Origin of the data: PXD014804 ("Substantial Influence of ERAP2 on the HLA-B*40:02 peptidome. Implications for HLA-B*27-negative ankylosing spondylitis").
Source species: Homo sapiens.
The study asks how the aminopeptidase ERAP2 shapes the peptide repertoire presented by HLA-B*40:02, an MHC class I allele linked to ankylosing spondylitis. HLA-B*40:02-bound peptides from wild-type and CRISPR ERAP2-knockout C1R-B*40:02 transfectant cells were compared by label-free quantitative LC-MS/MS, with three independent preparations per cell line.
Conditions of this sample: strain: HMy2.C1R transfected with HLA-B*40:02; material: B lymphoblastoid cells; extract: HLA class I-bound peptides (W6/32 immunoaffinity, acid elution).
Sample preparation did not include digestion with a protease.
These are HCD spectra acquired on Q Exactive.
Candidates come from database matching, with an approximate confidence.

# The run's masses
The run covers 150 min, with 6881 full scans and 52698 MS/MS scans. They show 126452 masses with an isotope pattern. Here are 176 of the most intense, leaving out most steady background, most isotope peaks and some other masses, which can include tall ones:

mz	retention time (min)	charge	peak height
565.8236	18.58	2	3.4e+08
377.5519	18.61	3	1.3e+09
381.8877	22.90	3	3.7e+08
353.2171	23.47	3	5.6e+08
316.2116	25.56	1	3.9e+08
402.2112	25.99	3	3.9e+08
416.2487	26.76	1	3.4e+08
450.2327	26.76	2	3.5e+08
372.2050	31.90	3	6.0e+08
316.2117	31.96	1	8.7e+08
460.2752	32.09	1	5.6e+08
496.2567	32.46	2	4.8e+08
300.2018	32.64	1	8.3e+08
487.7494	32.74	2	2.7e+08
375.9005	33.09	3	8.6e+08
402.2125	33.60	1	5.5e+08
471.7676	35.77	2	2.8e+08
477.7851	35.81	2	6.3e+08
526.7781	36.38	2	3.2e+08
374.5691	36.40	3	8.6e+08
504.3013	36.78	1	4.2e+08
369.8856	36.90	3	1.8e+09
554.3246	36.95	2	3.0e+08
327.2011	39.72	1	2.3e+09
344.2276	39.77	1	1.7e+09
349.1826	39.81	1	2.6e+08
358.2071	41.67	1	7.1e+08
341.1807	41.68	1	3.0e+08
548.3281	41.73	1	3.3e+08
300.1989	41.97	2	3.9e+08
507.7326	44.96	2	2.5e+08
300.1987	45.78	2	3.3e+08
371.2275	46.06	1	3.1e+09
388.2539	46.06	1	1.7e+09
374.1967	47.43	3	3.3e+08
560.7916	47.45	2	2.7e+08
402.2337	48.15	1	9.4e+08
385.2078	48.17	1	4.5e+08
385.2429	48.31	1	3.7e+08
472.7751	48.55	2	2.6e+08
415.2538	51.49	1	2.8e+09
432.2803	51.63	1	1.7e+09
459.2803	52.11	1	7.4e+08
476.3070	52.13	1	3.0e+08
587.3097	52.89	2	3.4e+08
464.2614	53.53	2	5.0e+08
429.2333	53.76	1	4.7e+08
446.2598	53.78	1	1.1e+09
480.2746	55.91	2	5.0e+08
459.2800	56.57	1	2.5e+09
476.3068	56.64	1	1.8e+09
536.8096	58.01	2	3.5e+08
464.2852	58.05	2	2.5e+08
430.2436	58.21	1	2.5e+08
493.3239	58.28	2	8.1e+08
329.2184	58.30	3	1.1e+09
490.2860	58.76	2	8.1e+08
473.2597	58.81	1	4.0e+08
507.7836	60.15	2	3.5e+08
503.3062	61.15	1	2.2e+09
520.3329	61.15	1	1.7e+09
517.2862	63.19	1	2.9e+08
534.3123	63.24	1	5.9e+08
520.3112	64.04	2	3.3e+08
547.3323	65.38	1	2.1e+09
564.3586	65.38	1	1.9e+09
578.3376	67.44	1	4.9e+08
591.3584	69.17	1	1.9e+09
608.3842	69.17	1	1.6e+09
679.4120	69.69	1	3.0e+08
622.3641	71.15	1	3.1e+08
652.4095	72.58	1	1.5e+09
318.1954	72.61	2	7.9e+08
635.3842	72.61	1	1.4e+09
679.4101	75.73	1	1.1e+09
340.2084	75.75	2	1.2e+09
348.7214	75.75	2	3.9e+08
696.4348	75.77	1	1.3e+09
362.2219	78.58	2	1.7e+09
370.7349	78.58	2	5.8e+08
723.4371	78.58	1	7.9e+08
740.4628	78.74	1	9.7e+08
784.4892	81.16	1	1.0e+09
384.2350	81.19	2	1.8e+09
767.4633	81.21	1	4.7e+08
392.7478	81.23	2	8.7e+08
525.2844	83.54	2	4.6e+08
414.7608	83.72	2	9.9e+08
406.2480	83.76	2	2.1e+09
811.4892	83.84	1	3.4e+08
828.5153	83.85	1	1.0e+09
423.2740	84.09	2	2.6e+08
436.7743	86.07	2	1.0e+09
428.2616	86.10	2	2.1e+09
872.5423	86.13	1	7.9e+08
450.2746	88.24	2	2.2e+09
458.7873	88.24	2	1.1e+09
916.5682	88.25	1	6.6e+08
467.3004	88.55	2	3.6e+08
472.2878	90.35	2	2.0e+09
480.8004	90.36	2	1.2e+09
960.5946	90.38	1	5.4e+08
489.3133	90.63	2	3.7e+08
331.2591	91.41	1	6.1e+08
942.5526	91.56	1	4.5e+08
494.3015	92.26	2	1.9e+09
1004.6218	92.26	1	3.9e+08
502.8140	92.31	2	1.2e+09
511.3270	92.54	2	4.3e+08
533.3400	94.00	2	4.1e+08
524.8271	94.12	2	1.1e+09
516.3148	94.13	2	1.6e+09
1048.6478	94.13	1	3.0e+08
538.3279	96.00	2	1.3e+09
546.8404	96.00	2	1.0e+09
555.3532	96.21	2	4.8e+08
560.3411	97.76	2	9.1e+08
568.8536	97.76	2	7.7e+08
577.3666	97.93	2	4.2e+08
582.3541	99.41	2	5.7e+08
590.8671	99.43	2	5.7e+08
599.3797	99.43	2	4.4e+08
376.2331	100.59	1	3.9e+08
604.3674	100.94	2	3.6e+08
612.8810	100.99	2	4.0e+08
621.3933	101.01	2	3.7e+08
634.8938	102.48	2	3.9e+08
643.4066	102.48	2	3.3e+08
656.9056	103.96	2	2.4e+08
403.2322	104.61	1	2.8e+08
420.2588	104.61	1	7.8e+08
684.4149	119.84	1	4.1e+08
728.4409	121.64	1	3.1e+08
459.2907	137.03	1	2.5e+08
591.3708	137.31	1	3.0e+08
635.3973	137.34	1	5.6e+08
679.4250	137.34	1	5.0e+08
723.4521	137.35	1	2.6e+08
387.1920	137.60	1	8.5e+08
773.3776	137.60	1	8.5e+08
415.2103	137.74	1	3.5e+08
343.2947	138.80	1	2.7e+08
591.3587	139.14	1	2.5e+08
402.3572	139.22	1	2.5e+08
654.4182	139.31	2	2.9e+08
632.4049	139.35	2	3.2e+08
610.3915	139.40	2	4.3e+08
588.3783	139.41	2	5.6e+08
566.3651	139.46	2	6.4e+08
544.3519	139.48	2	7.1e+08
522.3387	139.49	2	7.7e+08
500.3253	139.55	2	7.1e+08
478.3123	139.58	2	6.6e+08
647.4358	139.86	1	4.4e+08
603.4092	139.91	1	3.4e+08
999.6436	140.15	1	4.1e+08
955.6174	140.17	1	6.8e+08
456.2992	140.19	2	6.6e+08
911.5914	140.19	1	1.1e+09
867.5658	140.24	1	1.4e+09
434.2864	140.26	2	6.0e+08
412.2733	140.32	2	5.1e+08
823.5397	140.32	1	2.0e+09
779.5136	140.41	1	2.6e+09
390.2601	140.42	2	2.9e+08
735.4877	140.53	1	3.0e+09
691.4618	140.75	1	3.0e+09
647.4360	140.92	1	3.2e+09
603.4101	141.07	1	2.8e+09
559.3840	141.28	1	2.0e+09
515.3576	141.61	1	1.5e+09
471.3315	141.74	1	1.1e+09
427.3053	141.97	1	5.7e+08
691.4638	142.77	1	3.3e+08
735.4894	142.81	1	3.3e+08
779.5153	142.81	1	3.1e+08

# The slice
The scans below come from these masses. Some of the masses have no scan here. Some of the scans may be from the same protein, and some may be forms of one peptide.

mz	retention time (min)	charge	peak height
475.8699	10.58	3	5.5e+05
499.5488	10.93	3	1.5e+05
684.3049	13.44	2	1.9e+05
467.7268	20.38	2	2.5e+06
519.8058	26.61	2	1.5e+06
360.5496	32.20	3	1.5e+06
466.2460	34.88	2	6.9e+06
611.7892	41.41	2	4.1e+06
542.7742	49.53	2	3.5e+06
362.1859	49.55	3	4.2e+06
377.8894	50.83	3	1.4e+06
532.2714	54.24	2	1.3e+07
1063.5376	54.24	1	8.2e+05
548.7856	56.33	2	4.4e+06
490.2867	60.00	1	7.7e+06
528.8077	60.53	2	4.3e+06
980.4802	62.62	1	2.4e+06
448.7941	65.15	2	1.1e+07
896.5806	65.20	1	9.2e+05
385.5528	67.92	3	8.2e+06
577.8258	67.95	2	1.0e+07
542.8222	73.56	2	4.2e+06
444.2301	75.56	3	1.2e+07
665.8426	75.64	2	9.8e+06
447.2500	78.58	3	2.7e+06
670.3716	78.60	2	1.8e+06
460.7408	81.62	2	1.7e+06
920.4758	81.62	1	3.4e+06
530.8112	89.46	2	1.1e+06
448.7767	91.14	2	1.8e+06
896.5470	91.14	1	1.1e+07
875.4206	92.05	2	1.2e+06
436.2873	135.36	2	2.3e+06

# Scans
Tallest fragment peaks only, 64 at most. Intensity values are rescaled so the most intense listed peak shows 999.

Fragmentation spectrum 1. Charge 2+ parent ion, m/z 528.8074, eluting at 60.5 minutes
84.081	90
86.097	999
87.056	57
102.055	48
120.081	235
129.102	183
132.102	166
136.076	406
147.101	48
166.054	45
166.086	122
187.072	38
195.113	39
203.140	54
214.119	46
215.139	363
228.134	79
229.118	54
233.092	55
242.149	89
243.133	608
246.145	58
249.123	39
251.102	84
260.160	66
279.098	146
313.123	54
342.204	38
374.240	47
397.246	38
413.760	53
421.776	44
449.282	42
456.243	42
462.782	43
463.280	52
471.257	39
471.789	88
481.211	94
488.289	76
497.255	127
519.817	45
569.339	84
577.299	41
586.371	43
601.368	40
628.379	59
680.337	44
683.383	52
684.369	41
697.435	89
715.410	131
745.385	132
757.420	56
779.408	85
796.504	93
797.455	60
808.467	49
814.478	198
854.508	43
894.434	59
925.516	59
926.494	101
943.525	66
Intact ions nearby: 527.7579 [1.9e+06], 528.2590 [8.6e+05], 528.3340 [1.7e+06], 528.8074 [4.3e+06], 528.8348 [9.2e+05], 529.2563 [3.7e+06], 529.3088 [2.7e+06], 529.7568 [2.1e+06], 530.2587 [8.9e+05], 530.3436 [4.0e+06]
Peptide: IEVNINKNL (confidence 0.99)
Protein: 3-hydroxy-3-methylglutaryl-coenzyme A reductase (HMGCR, P04035)
What each peak is:
- 132.102: y(1) +L
- 246.145: y(2) +N
- 374.240: y(3) +K
- 488.289: y(4) +N
- 601.368: y(5) +I
- 715.410: y(6) +N
- 814.478: y(7) +V
- 943.525: y(8) +E
- 243.133: b(2) +IE
- 342.204: b(3) +V
- 456.243: b(4) +N
- 569.339: b(5) +I
- 683.383: b(6) +N
- 925.516: b(8) +KN
- 228.134: y(2)-18
- 229.118: y(2)-17
- 471.257: y(4)-17
- 797.455: y(7)-17
- 926.494: y(8)-17
- 215.139: a(2)
- 214.119: int VN
- 84.081: imm(K-17)
- 86.097: imm(L/I)
- 87.056: imm(N)
- 102.055: imm(E)

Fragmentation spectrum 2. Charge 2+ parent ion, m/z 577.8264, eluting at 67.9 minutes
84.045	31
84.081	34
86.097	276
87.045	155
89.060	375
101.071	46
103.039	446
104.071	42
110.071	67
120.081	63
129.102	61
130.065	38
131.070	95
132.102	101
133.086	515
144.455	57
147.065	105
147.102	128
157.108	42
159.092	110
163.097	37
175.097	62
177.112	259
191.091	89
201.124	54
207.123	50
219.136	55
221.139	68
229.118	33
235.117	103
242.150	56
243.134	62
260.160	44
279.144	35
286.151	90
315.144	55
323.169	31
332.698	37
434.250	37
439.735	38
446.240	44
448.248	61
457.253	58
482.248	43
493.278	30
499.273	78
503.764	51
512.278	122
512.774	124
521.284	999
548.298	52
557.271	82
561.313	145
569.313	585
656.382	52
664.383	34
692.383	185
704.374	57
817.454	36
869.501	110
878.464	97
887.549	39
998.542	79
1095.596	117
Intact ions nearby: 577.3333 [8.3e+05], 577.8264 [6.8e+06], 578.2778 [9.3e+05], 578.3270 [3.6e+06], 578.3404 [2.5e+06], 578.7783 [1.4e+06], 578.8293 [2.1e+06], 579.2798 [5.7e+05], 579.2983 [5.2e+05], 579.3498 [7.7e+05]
Peptide: REGRPIWQL (confidence 0.99)
Protein: 3-hydroxy-3-methylglutaryl-coenzyme A reductase (HMGCR, P04035)
What each peak is:
- 132.102: y(1) +L
- 260.160: y(2) +Q
- 446.240: y(3) +W
- 656.382: y(5) +PI
- 869.501: y(7) +GR
- 998.542: y(8) +E
- 286.151: b(2) +RE
- 499.273: b(4) +GR
- 448.248: b(7)^2+ +PIW
- 512.278: b(8)^2+ +Q
- 242.150: y(2)-18
- 243.134: y(2)-17
- 482.248: b(4)-17
- 692.383: b(6)-17
- 878.464: b(7)-17
- 439.735: b(7)-17^2+
- 503.764: b(8)-17^2+
- 569.313: p-17^2+
- 84.045: imm(E-18)
- 86.097: imm(L/I)
- 101.071: imm(Q)
- 159.092: imm(W)

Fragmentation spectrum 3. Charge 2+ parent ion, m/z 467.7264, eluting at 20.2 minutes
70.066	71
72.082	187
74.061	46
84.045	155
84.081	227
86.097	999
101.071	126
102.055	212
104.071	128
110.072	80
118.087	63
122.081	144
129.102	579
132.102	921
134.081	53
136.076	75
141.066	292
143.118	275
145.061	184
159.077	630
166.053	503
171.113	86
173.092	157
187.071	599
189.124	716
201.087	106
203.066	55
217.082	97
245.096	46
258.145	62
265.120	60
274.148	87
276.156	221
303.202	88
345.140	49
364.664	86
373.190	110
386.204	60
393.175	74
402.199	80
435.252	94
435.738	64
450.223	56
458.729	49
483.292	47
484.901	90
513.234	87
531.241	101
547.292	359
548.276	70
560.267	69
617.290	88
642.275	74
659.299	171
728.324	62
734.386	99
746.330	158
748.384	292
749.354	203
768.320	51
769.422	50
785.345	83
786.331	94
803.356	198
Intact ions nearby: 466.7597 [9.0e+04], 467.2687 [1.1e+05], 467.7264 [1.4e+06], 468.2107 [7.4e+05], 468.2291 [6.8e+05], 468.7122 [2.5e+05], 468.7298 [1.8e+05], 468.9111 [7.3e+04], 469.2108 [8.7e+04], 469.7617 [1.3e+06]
Peptide: GEKSEQSGL (confidence 0.99)
Protein: BLOC-2 complex member HPS3 (HPS3, Q969F9)
What each peak is:
- 132.102: y(1) +L
- 189.124: y(2) +G
- 276.156: y(3) +S
- 748.384: y(7)
- 187.071: b(2) +GE
- 402.199: b(4) +KS
- 531.241: b(5) +E
- 659.299: b(6) +Q
- 746.330: b(7) +S
- 803.356: b(8) +G
- 171.113: y(2)-18
- 258.145: y(3)-18
- 386.204: y(4)-18
- 513.234: b(5)-18
- 642.275: b(6)-17
- 728.324: b(7)-18
- 364.664: b(7)-18^2+
- 785.345: b(8)-18
- 786.331: b(8)-17
- 393.175: b(8)-18^2+
- 159.077: a(2)
- 145.061: int SG
- 217.082: int SE
- 345.140: int SEQ
- 84.045: imm(E-18)
- 84.081: imm(K-17)
- 86.097: imm(L/I)
- 101.071: imm(Q)
- 102.055: imm(E)

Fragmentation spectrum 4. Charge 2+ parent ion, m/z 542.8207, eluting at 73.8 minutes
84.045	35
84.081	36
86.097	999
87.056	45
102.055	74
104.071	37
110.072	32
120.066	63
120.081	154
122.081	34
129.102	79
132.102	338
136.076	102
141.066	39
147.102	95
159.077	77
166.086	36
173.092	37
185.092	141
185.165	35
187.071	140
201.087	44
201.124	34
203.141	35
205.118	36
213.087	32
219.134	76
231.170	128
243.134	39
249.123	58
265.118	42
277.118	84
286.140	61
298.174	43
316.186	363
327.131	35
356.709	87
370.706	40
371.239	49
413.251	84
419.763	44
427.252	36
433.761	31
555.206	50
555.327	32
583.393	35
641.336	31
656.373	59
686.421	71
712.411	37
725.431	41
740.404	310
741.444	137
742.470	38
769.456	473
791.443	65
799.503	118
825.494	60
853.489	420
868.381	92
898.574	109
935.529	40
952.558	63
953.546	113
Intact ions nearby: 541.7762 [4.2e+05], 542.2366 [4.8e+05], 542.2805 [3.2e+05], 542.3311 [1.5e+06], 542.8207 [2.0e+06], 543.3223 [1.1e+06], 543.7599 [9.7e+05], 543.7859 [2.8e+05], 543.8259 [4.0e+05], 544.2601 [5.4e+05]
Peptide: GEVIRTLPSL (confidence 0.99)
Protein: Phosphatidylinositol 3,4,5-trisphosphate 5-phosphatase 1 (INPP5D, Q92835)
What each peak is:
- 132.102: y(1) +L
- 219.134: y(2) +S
- 316.186: y(3) +P
- 686.421: y(6) +RTL
- 799.503: y(7) +I
- 898.574: y(8) +V
- 187.071: b(2) +GE
- 286.140: b(3) +V
- 555.327: b(5) +IR
- 656.373: b(6) +T
- 769.456: b(7) +L
- 433.761: b(8)^2+ +P
- 953.546: b(9) +S
- 201.124: y(2)-18
- 298.174: y(3)-18
- 935.529: b(9)-18
- 159.077: a(2)
- 185.092: int PS
- 371.239: int IRT
- 84.045: imm(E-18)
- 86.097: imm(L/I)
- 102.055: imm(E)

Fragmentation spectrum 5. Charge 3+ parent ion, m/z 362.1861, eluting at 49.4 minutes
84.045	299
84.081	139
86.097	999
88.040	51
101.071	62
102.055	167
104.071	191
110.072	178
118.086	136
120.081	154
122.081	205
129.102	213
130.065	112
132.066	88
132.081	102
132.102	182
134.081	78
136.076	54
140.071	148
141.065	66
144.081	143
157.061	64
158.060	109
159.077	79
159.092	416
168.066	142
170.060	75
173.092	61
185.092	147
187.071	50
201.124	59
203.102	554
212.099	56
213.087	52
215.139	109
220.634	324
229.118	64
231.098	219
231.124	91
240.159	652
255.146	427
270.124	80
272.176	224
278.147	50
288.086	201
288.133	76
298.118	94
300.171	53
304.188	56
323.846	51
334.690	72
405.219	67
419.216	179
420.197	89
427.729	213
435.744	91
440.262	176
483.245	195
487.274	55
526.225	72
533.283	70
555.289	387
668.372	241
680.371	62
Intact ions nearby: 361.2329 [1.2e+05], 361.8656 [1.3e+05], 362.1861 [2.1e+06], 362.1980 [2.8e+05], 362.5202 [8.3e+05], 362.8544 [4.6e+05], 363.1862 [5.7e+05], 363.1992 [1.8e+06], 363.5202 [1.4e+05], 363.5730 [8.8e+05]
Peptide: TEWLDGKHV (confidence 0.99)
Protein: Peptidyl-prolyl cis-trans isomerase A (PPIA, P62937) (or a close relative)
What each peak is:
- 118.086: y(1) +V
- 255.146: y(2) +H
- 440.262: y(4) +GK
- 220.634: y(4)^2+
- 555.289: y(5) +D
- 278.147: y(5)^2+
- 668.372: y(6) +L
- 334.690: y(6)^2+
- 427.729: y(7)^2+ +W
- 231.098: b(2) +TE
- 419.216: y(7)-17^2+
- 483.245: y(8)-18^2+
- 213.087: b(2)-18
- 203.102: a(2)
- 201.124: int LD-28
- 229.118: int LD
- 272.176: int WL-28
- 300.171: int WL
- 84.045: imm(E-18)
- 84.081: imm(K-17)
- 86.097: imm(L/I)
- 88.040: imm(D)
- 102.055: imm(E)
- 110.072: imm(H)
- 159.092: imm(W)

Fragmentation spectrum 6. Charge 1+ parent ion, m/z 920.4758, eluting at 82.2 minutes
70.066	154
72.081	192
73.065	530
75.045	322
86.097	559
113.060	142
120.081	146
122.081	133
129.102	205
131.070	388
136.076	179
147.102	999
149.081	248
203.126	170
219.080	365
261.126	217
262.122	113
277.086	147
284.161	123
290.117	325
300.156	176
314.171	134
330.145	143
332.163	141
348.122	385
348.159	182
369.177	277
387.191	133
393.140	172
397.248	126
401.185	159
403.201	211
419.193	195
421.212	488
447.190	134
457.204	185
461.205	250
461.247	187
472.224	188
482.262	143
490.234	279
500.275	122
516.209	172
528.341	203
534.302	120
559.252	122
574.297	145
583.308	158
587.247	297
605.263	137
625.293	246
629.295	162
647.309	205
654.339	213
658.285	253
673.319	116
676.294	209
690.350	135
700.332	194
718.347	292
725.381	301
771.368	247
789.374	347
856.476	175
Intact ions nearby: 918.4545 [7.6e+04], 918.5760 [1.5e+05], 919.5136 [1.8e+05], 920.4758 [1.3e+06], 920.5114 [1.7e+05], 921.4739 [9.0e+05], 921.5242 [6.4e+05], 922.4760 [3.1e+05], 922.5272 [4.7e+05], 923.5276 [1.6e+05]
Peptide: GELSLM[Oxidation]AAL (confidence 0.99)
Protein: 3-hydroxy-3-methylglutaryl-coenzyme A reductase (HMGCR, P04035)
What each peak is:
- 421.212: y(4)
- 534.302: y(5) +L
- 300.156: b(3) +GEL
- 387.191: b(4) +S
- 500.275: b(5) +L
- 647.309: b(6) +M[Oxidation]
- 718.347: b(7) +A
- 789.374: b(8) +A
- 403.201: y(4)-18
- 369.177: b(4)-18
- 482.262: b(5)-18
- 583.308: b(6)-64
- 629.295: b(6)-18
- 700.332: b(7)-18
- 725.381: b(8)-64
- 771.368: b(8)-18
- 690.350: a(7)
- 856.476: p-64
- 290.117: int M[Oxidation]AA
- 332.163: int LM[Oxidation]A
- 348.159: int SLM[Oxidation]
- 461.247: int LSLM[Oxidation]
- 86.097: imm(L/I)

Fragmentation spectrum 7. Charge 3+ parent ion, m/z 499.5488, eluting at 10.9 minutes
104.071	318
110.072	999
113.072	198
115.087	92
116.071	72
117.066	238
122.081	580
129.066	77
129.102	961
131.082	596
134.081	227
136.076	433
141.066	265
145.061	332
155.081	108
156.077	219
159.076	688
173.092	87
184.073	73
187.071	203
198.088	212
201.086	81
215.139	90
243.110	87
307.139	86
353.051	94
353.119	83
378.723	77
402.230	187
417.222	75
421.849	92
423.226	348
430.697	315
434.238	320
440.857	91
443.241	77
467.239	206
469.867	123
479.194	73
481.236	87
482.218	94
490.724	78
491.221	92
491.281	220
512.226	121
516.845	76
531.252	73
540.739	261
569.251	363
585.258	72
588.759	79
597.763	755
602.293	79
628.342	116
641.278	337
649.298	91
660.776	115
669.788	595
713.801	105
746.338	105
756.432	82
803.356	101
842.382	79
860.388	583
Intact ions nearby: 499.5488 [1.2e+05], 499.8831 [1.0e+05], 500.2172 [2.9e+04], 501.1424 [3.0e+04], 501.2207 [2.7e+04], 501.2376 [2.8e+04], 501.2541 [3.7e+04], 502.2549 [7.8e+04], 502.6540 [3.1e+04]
Peptide: ASGSGGGYGGGSGKSSHS (confidence 0.99)
Protein: Keratin, type I cytoskeletal 9 (KRT9, P35527) (or a close relative), a common contaminant
What each peak is:
- 243.110: y(2) +HS
- 602.293: y(6)
- 746.338: y(8) +GS
- 860.388: y(10) +GG
- 430.697: y(10)^2+
- 512.226: y(11)^2+ +Y
- 569.251: y(13)^2+ +GG
- 597.763: y(14)^2+ +G
- 641.278: y(15)^2+ +S
- 669.788: y(16)^2+ +G
- 159.076: b(2) +AS
- 540.739: b(14)^2+
- 842.382: y(10)-18
- 588.759: y(14)-18^2+
- 141.066: b(2)-18
- 198.088: b(3)-18
- 131.082: a(2)
- 117.066: int SG-28
- 145.061: int SG
- 110.072: imm(H)
- 136.076: imm(Y)

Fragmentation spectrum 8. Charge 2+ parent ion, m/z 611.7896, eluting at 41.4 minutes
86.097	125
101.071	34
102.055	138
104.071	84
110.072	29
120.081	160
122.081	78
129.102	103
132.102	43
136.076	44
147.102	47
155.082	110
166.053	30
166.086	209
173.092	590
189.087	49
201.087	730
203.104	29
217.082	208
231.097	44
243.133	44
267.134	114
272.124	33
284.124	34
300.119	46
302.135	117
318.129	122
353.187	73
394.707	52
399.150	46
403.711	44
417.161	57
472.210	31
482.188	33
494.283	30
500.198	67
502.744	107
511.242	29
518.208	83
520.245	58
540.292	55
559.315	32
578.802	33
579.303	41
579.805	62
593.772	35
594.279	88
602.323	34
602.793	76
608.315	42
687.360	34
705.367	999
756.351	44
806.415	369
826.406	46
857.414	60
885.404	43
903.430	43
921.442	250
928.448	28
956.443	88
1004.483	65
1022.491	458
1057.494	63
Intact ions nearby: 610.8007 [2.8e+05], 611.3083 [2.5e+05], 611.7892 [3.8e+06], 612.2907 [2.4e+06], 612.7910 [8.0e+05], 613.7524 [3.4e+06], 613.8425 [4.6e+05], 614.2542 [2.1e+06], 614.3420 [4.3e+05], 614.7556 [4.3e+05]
Peptide: AETDTPNRATF (confidence 0.99)
Protein: 3-hydroxy-3-methylglutaryl-coenzyme A reductase (HMGCR, P04035)
What each peak is:
- 166.086: y(1) +F
- 267.134: y(2) +T
- 608.315: y(5) +NRA
- 705.367: y(6) +P
- 353.187: y(6)^2+
- 806.415: y(7) +T
- 403.711: y(7)^2+
- 921.442: y(8) +D
- 1022.491: y(9) +T
- 201.087: b(2) +AE
- 302.135: b(3) +T
- 417.161: b(4) +D
- 518.208: b(5) +T
- 885.404: b(8) +PNR
- 956.443: b(9) +A
- 1057.494: b(10) +T
- 687.360: y(6)-18
- 394.707: y(7)-18^2+
- 903.430: y(8)-18
- 1004.483: y(9)-18
- 502.744: y(9)-18^2+
- 284.124: b(3)-18
- 399.150: b(4)-18
- 500.198: b(5)-18
- 520.245: b(10)-18^2+
- 173.092: a(2)
- 857.414: a(8)
- 928.448: a(9)
- 189.087: int TD-28
- 203.104: int ET-28
- 217.082: int TD
- 231.097: int ET
- 300.119: int TDT-18
- 318.129: int TDT
- 540.292: int PNRAT
- 102.055: imm(E)
- 120.081: imm(F)

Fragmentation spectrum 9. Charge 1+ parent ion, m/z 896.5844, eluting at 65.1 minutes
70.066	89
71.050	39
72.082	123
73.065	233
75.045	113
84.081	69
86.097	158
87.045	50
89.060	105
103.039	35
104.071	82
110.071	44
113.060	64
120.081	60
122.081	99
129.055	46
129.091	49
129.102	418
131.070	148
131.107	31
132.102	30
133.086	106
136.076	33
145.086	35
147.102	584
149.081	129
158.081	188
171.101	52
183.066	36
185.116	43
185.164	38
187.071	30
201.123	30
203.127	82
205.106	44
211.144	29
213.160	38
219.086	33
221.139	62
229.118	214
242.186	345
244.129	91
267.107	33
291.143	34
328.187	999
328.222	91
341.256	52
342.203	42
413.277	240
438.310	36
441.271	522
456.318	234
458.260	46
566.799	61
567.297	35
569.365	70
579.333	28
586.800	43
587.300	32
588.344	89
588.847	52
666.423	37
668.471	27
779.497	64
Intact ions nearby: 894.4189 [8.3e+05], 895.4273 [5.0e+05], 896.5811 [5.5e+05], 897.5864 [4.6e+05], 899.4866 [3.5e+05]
Peptide: VEVIKPLV (confidence 0.99)
Protein: 3-hydroxy-3-methylglutaryl-coenzyme A reductase (HMGCR, P04035)
What each peak is:
- 328.222: y(3) +PLV
- 456.318: y(4) +K
- 668.471: y(6) +VI
- 229.118: b(2) +VE
- 328.187: b(3) +V
- 441.271: b(4) +I
- 569.365: b(5) +K
- 666.423: b(6) +P
- 779.497: b(7) +L
- 213.160: y(2)-18
- 438.310: y(4)-18
- 201.123: a(2)
- 413.277: a(4)
- 341.256: int VIK
- 342.203: int EVI
- 70.066: imm(P)
- 72.082: imm(V)
- 84.081: imm(K-17)
- 86.097: imm(L/I)

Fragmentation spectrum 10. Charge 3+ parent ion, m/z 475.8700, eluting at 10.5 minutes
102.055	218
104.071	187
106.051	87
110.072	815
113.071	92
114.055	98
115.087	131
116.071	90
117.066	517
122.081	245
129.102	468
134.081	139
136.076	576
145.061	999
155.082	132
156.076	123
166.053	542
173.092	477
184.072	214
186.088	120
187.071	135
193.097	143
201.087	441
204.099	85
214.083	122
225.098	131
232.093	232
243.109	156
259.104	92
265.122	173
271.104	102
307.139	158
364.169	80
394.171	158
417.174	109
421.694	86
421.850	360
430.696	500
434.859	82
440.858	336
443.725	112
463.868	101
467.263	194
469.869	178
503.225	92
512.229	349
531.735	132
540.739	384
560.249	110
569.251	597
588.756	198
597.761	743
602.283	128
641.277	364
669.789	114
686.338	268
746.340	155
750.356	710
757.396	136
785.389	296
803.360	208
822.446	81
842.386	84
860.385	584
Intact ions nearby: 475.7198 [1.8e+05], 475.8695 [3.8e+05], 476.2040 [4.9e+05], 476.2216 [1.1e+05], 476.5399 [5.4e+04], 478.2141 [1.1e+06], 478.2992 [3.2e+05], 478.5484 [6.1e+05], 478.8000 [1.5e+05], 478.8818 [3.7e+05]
Compared with scan 7, this peptide measures about 71.04 Da lighter. Recurring here: scan 7's y(8), y(10), y(10)^2+, y(11)^2+, y(13)^2+, y(14)^2+, y(15)^2+ and y(16)^2+.
Peptide: SGSGGGYGGGSGKSSHS (confidence 0.99)
Protein: Keratin, type I cytoskeletal 9 (KRT9, P35527) (or a close relative), a common contaminant
What each peak is:
- 106.051: y(1) +S
- 243.109: y(2) +H
- 417.174: y(4) +SS
- 746.340: y(8)
- 803.360: y(9) +G
- 860.385: y(10) +G
- 430.696: y(10)^2+
- 512.229: y(11)^2+ +Y
- 540.739: y(12)^2+ +G
- 569.251: y(13)^2+ +G
- 597.761: y(14)^2+ +G
- 641.277: y(15)^2+ +S
- 669.789: y(16)^2+ +G
- 145.061: b(2) +SG
- 232.093: b(3) +S
- 225.098: y(2)-18
- 421.694: y(10)-18^2+
- 503.225: y(11)-18^2+
- 531.735: y(12)-18^2+
- 560.249: y(13)-18^2+
- 588.756: y(14)-18^2+
- 214.083: b(3)-18
- 271.104: b(4)-18
- 117.066: a(2)
- 204.099: a(3)
- 469.869: p-18^3+
- 259.104: int GSGG
- 110.072: imm(H)
- 136.076: imm(Y)

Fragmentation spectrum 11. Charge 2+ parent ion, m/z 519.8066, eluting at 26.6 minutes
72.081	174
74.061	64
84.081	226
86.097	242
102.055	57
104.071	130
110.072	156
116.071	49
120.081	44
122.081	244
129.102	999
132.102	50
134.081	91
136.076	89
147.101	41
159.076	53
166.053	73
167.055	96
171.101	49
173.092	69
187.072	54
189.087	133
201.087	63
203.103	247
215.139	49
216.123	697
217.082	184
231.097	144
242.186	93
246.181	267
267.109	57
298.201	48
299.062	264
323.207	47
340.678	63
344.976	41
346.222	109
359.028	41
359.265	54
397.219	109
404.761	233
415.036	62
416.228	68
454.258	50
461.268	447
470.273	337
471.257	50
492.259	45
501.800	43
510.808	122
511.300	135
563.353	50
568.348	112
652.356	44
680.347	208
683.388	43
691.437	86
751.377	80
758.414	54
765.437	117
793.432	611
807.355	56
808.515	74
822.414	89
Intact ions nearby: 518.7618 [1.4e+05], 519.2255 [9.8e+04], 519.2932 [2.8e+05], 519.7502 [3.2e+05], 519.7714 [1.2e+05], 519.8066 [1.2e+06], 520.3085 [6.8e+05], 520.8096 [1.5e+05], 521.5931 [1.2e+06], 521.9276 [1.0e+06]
Peptide: none found

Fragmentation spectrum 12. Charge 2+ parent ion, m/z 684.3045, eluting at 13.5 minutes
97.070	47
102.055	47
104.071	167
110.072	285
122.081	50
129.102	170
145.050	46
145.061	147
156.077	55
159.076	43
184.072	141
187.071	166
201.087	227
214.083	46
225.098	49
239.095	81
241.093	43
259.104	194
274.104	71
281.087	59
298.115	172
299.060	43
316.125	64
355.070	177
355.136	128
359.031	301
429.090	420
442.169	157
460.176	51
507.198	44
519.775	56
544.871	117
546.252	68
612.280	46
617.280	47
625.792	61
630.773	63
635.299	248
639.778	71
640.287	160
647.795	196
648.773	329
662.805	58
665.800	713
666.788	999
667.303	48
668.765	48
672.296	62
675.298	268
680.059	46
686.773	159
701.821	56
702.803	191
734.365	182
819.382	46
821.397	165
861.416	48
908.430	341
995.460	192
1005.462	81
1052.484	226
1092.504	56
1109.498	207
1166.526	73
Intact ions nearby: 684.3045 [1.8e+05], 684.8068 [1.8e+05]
Peptide: GSGGGGSSSVKGSSGEA (confidence 0.99)
Protein: Keratin, type II cytoskeletal 2 epidermal (KRT2, P35908) (or a close relative), a common contaminant
What each peak is:
- 507.198: y(6)
- 635.299: y(7) +K
- 734.365: y(8) +V
- 821.397: y(9) +S
- 908.430: y(10) +S
- 995.460: y(11) +S
- 1052.484: y(12) +G
- 1109.498: y(13) +G
- 1166.526: y(14) +G
- 612.280: y(15)^2+ +G
- 145.061: b(2) +GS
- 259.104: b(4) +GG
- 316.125: b(5) +G
- 460.176: b(7) +GS
- 861.416: b(11)
- 1005.462: b(13) +GS
- 1092.504: b(14) +S
- 639.778: b(16)^2+ +GE
- 201.087: y(2)-18
- 617.280: y(7)-18
- 546.252: y(13)-18^2+
- 184.072: b(3)-18
- 241.093: b(4)-18
- 298.115: b(5)-18
- 355.136: b(6)-18
- 442.169: b(7)-18
- 630.773: b(16)-18^2+
- 675.298: p-18^2+
- 274.104: int SGE
- 102.055: imm(E)

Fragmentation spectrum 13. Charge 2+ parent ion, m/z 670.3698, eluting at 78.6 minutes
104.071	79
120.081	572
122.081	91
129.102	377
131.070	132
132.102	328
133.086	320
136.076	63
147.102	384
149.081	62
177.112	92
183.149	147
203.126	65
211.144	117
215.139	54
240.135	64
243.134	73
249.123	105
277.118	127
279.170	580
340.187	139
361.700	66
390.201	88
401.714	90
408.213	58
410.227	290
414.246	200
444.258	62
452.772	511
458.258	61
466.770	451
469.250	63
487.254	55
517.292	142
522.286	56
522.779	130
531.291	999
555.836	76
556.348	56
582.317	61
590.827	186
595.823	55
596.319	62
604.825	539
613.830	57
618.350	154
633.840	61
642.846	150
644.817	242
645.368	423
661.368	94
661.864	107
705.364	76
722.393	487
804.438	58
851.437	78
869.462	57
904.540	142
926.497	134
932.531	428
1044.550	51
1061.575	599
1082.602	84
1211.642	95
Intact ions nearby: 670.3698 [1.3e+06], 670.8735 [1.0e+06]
Peptide: KERPPNPIEFL (confidence 0.99)
Protein: Protein dpy-30 homolog (DPY30, Q9C005)
What each peak is:
- 132.102: y(1) +L
- 279.170: y(2) +F
- 408.213: y(3) +E
- 618.350: y(5) +PI
- 926.497: y(8) +PPN
- 1082.602: y(9) +R
- 1211.642: y(10) +E
- 414.246: b(3) +KER
- 722.393: b(6) +PPN
- 361.700: b(6)^2+
- 410.227: b(7)^2+ +P
- 932.531: b(8) +I
- 466.770: b(8)^2+
- 1061.575: b(9) +E
- 531.291: b(9)^2+
- 604.825: b(10)^2+ +F
- 390.201: y(3)-18
- 240.135: b(2)-18
- 705.364: b(6)-17
- 401.714: b(7)-17^2+
- 458.258: b(8)-17^2+
- 1044.550: b(9)-17
- 522.286: b(9)-18^2+
- 522.779: b(9)-17^2+
- 595.823: b(10)-18^2+
- 904.540: a(8)
- 661.368: p-18^2+
- 661.864: p-17^2+
- 183.149: int PI-28
- 211.144: int PI
- 215.139: int IE-28
- 243.134: int IE
- 249.123: int EF-28
- 277.118: int EF
- 340.187: int PIE
- 487.254: int PIEF
- 120.081: imm(F)

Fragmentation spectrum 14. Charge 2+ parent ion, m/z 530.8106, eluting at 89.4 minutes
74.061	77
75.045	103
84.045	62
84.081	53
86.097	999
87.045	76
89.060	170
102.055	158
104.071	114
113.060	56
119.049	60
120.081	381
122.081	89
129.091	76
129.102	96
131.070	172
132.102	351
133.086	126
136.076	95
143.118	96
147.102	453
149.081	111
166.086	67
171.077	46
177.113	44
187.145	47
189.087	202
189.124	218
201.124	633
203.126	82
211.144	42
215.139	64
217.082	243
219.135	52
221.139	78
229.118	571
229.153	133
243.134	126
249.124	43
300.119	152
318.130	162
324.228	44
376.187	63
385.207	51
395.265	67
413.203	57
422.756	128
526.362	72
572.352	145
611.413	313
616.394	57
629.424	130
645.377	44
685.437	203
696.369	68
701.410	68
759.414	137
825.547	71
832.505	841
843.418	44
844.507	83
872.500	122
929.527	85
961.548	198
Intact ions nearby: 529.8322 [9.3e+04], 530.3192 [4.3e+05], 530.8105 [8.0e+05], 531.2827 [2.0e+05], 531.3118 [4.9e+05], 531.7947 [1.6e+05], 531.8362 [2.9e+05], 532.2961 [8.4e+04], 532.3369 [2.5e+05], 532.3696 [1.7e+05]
Peptide: VEFLRNIGL (confidence 0.99)
Protein: Sacsin (SACS, Q9NZJ4)
What each peak is:
- 132.102: y(1) +L
- 189.124: y(2) +G
- 572.352: y(5) +RNI
- 685.437: y(6) +L
- 832.505: y(7) +F
- 961.548: y(8) +E
- 229.118: b(2) +VE
- 376.187: b(3) +F
- 645.377: b(5) +LR
- 759.414: b(6) +N
- 872.500: b(7) +I
- 929.527: b(8) +G
- 201.124: a(2)
- 844.507: a(7)
- 84.045: imm(E-18)
- 86.097: imm(L/I)
- 102.055: imm(E)
- 120.081: imm(F)

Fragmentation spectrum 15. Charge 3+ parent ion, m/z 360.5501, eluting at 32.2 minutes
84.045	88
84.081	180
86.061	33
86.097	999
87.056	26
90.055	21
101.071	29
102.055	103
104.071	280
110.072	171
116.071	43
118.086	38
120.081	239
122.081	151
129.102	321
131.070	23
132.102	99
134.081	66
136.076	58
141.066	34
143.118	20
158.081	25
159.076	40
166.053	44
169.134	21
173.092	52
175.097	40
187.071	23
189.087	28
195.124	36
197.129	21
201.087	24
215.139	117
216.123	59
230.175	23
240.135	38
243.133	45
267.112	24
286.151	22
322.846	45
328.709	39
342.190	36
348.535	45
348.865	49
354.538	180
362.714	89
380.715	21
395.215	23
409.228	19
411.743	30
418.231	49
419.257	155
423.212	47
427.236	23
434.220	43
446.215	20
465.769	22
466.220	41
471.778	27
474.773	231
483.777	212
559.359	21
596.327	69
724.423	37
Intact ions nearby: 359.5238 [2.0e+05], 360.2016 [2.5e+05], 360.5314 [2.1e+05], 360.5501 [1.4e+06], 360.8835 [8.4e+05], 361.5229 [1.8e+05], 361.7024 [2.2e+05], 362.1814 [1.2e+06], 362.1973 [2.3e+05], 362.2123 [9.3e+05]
Peptide: IELKNRHGL (confidence 0.99)
Protein: Serine/arginine-rich splicing factor 9 (SRSF9, Q13242)
What each peak is:
- 132.102: y(1) +L
- 596.327: y(5)
- 724.423: y(6) +K
- 362.714: y(6)^2+
- 419.257: y(7)^2+ +L
- 483.777: y(8)^2+ +E
- 243.133: b(2) +IE
- 474.773: b(8)^2+
- 465.769: b(8)-18^2+
- 215.139: a(2)
- 84.045: imm(E-18)
- 84.081: imm(K-17)
- 86.097: imm(L/I)
- 87.056: imm(N)
- 102.055: imm(E)
- 110.072: imm(H)

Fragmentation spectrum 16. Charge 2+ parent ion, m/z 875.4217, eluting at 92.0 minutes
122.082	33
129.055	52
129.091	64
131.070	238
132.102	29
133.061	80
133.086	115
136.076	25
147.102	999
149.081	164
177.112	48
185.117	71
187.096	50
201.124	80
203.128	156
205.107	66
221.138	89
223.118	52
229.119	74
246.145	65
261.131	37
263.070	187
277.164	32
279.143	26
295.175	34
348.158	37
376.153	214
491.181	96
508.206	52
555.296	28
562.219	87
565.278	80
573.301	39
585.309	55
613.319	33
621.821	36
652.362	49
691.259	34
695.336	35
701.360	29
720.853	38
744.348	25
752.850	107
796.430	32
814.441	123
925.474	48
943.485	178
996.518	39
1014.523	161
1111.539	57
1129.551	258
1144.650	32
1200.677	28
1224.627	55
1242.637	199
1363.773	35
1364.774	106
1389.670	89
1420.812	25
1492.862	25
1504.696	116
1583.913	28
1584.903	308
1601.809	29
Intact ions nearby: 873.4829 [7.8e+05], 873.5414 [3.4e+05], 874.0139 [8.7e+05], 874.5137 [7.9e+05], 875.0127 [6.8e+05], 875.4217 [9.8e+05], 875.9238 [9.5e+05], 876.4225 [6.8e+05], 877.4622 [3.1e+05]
Peptide: ESSIRQLEADIM[Oxidation]DIN (confidence 0.99)
Protein: Syntaxin-7 (STX7, O15400)
What each peak is:
- 133.061: y(1) +N
- 246.145: y(2) +I
- 508.206: y(4) +M[Oxidation]D
- 573.301: b(5)
- 701.360: b(6) +Q
- 814.441: b(7) +L
- 943.485: b(8) +E
- 1014.523: b(9) +A
- 1129.551: b(10) +D
- 565.278: b(10)^2+
- 1242.637: b(11) +I
- 621.821: b(11)^2+
- 1389.670: b(12) +M[Oxidation]
- 695.336: b(12)^2+
- 1504.696: b(13) +D
- 752.850: b(13)^2+
- 229.119: y(2)-17
- 491.181: y(4)-17
- 796.430: b(7)-18
- 925.474: b(8)-18
- 996.518: b(9)-18
- 1111.539: b(10)-18
- 1224.627: b(11)-18
- 376.153: int DIM[Oxidation]

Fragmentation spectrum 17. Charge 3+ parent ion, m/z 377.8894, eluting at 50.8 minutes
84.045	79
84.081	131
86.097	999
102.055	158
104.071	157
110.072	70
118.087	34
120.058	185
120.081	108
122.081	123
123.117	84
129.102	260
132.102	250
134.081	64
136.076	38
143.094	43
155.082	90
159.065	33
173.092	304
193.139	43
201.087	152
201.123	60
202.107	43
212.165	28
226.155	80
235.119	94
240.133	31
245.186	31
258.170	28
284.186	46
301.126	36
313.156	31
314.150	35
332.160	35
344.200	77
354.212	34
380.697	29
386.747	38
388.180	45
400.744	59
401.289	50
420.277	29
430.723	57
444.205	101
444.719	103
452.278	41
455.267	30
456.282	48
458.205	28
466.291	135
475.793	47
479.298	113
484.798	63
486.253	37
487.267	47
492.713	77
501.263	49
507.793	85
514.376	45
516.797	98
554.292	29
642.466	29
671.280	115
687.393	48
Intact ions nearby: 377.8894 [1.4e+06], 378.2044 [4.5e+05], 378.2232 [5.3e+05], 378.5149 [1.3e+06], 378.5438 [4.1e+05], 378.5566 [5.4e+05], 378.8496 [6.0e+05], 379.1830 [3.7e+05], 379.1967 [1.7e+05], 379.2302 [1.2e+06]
Peptide: AEPKQVPHIL (confidence 0.99)
Protein: BLOC-2 complex member HPS3 (HPS3, Q969F9)
What each peak is:
- 132.102: y(1) +L
- 245.186: y(2) +I
- 479.298: y(4) +PH
- 466.291: y(8)^2+
- 354.212: y(9)^3+ +E
- 201.087: b(2) +AE
- 554.292: b(5) +PKQ
- 173.092: a(2)
- 687.393: int PKQVPH
- 84.045: imm(E-18)
- 84.081: imm(K-17)
- 86.097: imm(L/I)
- 102.055: imm(E)
- 110.072: imm(H)

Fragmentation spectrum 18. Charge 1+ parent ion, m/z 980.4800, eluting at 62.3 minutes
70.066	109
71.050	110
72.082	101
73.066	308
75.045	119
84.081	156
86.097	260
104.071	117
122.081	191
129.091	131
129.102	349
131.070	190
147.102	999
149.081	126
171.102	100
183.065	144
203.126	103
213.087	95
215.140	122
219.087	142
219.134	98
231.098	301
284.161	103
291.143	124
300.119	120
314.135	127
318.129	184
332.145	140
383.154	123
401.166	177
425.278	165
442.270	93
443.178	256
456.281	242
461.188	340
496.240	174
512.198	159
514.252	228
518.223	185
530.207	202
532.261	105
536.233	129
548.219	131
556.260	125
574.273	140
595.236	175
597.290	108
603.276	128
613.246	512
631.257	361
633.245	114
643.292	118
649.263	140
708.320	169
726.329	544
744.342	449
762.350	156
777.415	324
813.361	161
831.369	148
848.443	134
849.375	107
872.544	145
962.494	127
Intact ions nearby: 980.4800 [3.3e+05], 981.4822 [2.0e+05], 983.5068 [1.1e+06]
Peptide: TETESTLSL (confidence 0.99)
Protein: 3-hydroxy-3-methylglutaryl-coenzyme A reductase (HMGCR, P04035)
What each peak is:
- 219.134: y(2) +SL
- 231.098: b(2) +TE
- 332.145: b(3) +T
- 461.188: b(4) +E
- 548.219: b(5) +S
- 649.263: b(6) +T
- 762.350: b(7) +L
- 849.375: b(8) +S
- 443.178: b(4)-18
- 530.207: b(5)-18
- 631.257: b(6)-18
- 744.342: b(7)-18
- 831.369: b(8)-18
- 300.119: int TES-18
- 318.129: int TES
- 86.097: imm(L/I)

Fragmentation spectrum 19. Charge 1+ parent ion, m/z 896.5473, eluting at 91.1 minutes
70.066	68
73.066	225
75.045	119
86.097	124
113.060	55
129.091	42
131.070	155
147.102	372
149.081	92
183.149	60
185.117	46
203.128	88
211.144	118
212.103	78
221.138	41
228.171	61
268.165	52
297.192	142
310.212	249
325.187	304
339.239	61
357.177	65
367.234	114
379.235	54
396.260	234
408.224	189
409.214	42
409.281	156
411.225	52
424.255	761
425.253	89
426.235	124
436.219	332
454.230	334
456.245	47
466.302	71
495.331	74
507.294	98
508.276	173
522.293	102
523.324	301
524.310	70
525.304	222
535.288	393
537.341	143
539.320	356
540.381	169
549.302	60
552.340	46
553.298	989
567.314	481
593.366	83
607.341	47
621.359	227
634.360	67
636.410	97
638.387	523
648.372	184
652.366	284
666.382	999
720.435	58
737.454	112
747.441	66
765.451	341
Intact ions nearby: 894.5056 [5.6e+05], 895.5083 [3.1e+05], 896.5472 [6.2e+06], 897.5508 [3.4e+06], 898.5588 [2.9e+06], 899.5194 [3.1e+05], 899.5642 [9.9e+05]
Peptide: IEGGPLVVL (confidence 0.99)
Protein: Glycogen [starch] synthase, muscle (GYS1, P13807)
What each peak is:
- 540.381: y(5)
- 357.177: b(4)
- 454.230: b(5) +P
- 567.314: b(6) +L
- 666.382: b(7) +V
- 765.451: b(8) +V
- 436.219: b(5)-18
- 549.302: b(6)-18
- 648.372: b(7)-18
- 747.441: b(8)-18
- 426.235: a(5)
- 539.320: a(6)
- 638.387: a(7)
- 737.454: a(8)
- 212.103: int GGP
- 268.165: int GPL
- 310.212: int PLV
- 325.187: int GGPL
- 367.234: int GPLV
- 409.281: int PLVV
- 70.066: imm(P)
- 86.097: imm(L/I)

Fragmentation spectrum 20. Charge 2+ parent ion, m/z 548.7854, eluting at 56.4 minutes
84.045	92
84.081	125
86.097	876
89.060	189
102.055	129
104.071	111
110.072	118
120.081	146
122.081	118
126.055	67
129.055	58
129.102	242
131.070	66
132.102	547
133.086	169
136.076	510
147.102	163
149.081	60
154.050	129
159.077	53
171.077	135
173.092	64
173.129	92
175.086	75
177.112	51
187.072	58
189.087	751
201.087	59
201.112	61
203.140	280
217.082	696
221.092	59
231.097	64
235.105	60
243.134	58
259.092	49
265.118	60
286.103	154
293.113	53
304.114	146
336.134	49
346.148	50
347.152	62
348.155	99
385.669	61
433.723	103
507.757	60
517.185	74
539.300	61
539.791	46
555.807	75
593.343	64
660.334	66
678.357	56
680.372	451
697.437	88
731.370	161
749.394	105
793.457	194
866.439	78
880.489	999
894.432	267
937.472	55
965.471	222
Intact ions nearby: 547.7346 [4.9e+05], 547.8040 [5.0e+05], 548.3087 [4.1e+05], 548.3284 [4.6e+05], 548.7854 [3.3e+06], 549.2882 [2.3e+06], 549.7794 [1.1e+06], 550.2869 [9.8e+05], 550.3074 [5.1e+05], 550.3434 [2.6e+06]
Peptide: SESISRAYAL (confidence 0.99)
Protein: Phosphatidylinositol 3,4,5-trisphosphate 5-phosphatase 1 (INPP5D, Q92835)
What each peak is:
- 132.102: y(1) +L
- 203.140: y(2) +A
- 593.343: y(5) +RAY
- 680.372: y(6) +S
- 793.457: y(7) +I
- 880.489: y(8) +S
- 217.082: b(2) +SE
- 304.114: b(3) +S
- 660.334: b(6) +ISR
- 731.370: b(7) +A
- 894.432: b(8) +Y
- 965.471: b(9) +A
- 286.103: b(3)-18
- 189.087: a(2)
- 866.439: a(8)
- 937.472: a(9)
- 84.045: imm(E-18)
- 86.097: imm(L/I)
- 102.055: imm(E)
- 136.076: imm(Y)

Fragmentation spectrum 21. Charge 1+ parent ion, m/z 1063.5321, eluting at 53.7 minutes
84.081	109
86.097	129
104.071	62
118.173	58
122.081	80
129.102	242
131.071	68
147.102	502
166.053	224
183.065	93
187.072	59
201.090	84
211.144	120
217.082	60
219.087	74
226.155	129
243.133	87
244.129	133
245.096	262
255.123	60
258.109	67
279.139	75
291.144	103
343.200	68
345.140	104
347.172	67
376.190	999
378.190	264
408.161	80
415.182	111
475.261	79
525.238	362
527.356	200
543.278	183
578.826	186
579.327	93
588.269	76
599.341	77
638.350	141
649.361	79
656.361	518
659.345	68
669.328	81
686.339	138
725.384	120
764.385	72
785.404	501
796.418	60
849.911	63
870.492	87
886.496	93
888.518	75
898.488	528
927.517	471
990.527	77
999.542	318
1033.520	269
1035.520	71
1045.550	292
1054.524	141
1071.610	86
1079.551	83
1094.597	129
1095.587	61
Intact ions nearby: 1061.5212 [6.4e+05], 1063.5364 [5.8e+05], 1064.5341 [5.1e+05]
Peptide: AEVDKLELM[Oxidation] (confidence 0.99)
Protein: Spindle and kinetochore-associated protein 2 (SKA2, Q8WVK7)
What each peak is:
- 166.053: y(1) +M[Oxidation]
- 279.139: y(2) +L
- 649.361: y(5) +KLE
- 764.385: y(6) +D
- 201.090: b(2) +AE
- 415.182: b(4) +VD
- 543.278: b(5) +K
- 656.361: b(6) +L
- 785.404: b(7) +E
- 898.488: b(8) +L
- 638.350: b(6)-18
- 870.492: a(8)
- 999.542: p-64
- 343.200: int VDK
- 84.081: imm(K-17)
- 86.097: imm(L/I)

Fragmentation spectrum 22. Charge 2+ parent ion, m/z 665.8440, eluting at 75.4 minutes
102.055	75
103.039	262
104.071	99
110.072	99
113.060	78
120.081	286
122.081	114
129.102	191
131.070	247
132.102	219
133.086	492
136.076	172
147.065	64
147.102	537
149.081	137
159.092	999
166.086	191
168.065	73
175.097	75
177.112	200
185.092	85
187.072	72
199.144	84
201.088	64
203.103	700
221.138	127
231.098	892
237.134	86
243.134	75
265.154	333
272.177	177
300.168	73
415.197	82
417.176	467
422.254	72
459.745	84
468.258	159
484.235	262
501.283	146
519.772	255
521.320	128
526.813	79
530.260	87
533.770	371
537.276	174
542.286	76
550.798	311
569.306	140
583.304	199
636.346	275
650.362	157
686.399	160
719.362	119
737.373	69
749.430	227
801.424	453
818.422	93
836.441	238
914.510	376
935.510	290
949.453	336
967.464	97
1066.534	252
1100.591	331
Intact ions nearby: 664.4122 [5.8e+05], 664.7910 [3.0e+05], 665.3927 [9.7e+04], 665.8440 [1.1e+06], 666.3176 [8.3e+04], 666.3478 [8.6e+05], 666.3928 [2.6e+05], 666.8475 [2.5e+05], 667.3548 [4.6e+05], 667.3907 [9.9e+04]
Relative to scan 5, the neutral mass is about 246.14 Da heavier. Shared peaks include scan 5's b(2). Shifted by that mass, divided by the ion's charge: that scan's y(2) to 501.283 (y(4) here), y(4) to 686.399 (y(6) here), y(5) to 801.424 (y(7) here), y(6) to 914.510 (y(8) here), y(7)^2+ to 550.798 (y(9)^2+ here).
Peptide: TEWLDGKHVVF (confidence 0.99)
Protein: Peptidyl-prolyl cis-trans isomerase A (PPIA, P62937)
What each peak is:
- 166.086: y(1) +F
- 265.154: y(2) +V
- 501.283: y(4) +HV
- 686.399: y(6) +GK
- 801.424: y(7) +D
- 914.510: y(8) +L
- 1100.591: y(9) +W
- 550.798: y(9)^2+
- 231.098: b(2) +TE
- 417.176: b(3) +W
- 530.260: b(4) +L
- 967.464: b(8)
- 484.235: b(8)^2+
- 1066.534: b(9) +V
- 533.770: b(9)^2+
- 583.304: b(10)^2+ +V
- 542.286: y(9)-17^2+
- 949.453: b(8)-18
- 203.103: a(2)
- 199.144: int VV
- 237.134: int HV
- 415.197: int WLD
- 422.254: int GKHV
- 102.055: imm(E)
- 110.072: imm(H)
- 120.081: imm(F)
- 159.092: imm(W)

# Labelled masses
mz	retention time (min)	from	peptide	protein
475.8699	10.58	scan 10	SGSGGGYGGGSGKSSHS	KRT9 (or a close relative), a contaminant
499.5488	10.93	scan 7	ASGSGGGYGGGSGKSSHS	KRT9 (or a close relative), a contaminant
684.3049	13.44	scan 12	GSGGGGSSSVKGSSGEA	KRT2 (or a close relative), a contaminant
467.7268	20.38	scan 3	GEKSEQSGL	HPS3
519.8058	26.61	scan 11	unassigned	-
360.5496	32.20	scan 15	IELKNRHGL	SRSF9
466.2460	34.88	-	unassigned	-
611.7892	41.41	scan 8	AETDTPNRATF	HMGCR
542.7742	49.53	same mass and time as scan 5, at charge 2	TEWLDGKHV	PPIA (or a close relative)
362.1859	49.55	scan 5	TEWLDGKHV	PPIA (or a close relative)
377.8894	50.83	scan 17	AEPKQVPHIL	HPS3
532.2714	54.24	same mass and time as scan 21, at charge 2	AEVDKLELM[Oxidation]	SKA2
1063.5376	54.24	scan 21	AEVDKLELM[Oxidation]	SKA2
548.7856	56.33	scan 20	SESISRAYAL	INPP5D
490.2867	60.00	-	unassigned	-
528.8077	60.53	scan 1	IEVNINKNL	HMGCR
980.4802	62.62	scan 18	TETESTLSL	HMGCR
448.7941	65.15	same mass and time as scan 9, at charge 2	VEVIKPLV	HMGCR
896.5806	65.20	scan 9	VEVIKPLV	HMGCR
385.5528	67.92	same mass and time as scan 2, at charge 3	REGRPIWQL	HMGCR
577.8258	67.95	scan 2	REGRPIWQL	HMGCR
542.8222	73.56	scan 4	GEVIRTLPSL	INPP5D
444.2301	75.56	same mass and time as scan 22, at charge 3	TEWLDGKHVVF	PPIA
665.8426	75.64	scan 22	TEWLDGKHVVF	PPIA
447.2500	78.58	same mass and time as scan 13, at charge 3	KERPPNPIEFL	DPY30
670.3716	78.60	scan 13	KERPPNPIEFL	DPY30
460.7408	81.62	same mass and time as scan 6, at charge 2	GELSLM[Oxidation]AAL	HMGCR
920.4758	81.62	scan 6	GELSLM[Oxidation]AAL	HMGCR
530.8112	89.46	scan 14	VEFLRNIGL	SACS
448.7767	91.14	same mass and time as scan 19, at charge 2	IEGGPLVVL	GYS1
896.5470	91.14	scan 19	IEGGPLVVL	GYS1
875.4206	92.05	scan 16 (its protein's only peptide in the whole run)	ESSIRQLEADIM[Oxidation]DIN	STX7 (rests on one peptide)
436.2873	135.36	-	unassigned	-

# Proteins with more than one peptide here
- Scans 1, 2, 6, 8, 9 and 18: 6 peptides of 3-hydroxy-3-methylglutaryl-coenzyme A reductase (HMGCR, P04035). These scans cover residues 227-235, 342-350, 397-415, 729-737 and 849-857 of its 888 residues.
- Scans 3 and 17: 2 peptides of BLOC-2 complex member HPS3 (HPS3, Q969F9). These scans cover residues 262-270 and 637-646 of its 1004 residues.
- Scans 4 and 20: 2 peptides of Phosphatidylinositol 3,4,5-trisphosphate 5-phosphatase 1 (INPP5D, Q92835). These scans cover residues 33-42 and 222-231 of its 1189 residues.
- Scans 5 and 22: 2 peptides of Peptidyl-prolyl cis-trans isomerase A (PPIA, P62937). These scans cover residues 119-129 of its 165 residues. 1 of the peptides could also come from a close relative.
- Scans 7 and 10: 2 peptides of Keratin, type I cytoskeletal 9 (KRT9, P35527), a common contaminant. These scans cover residues 606-623 of its 623 residues.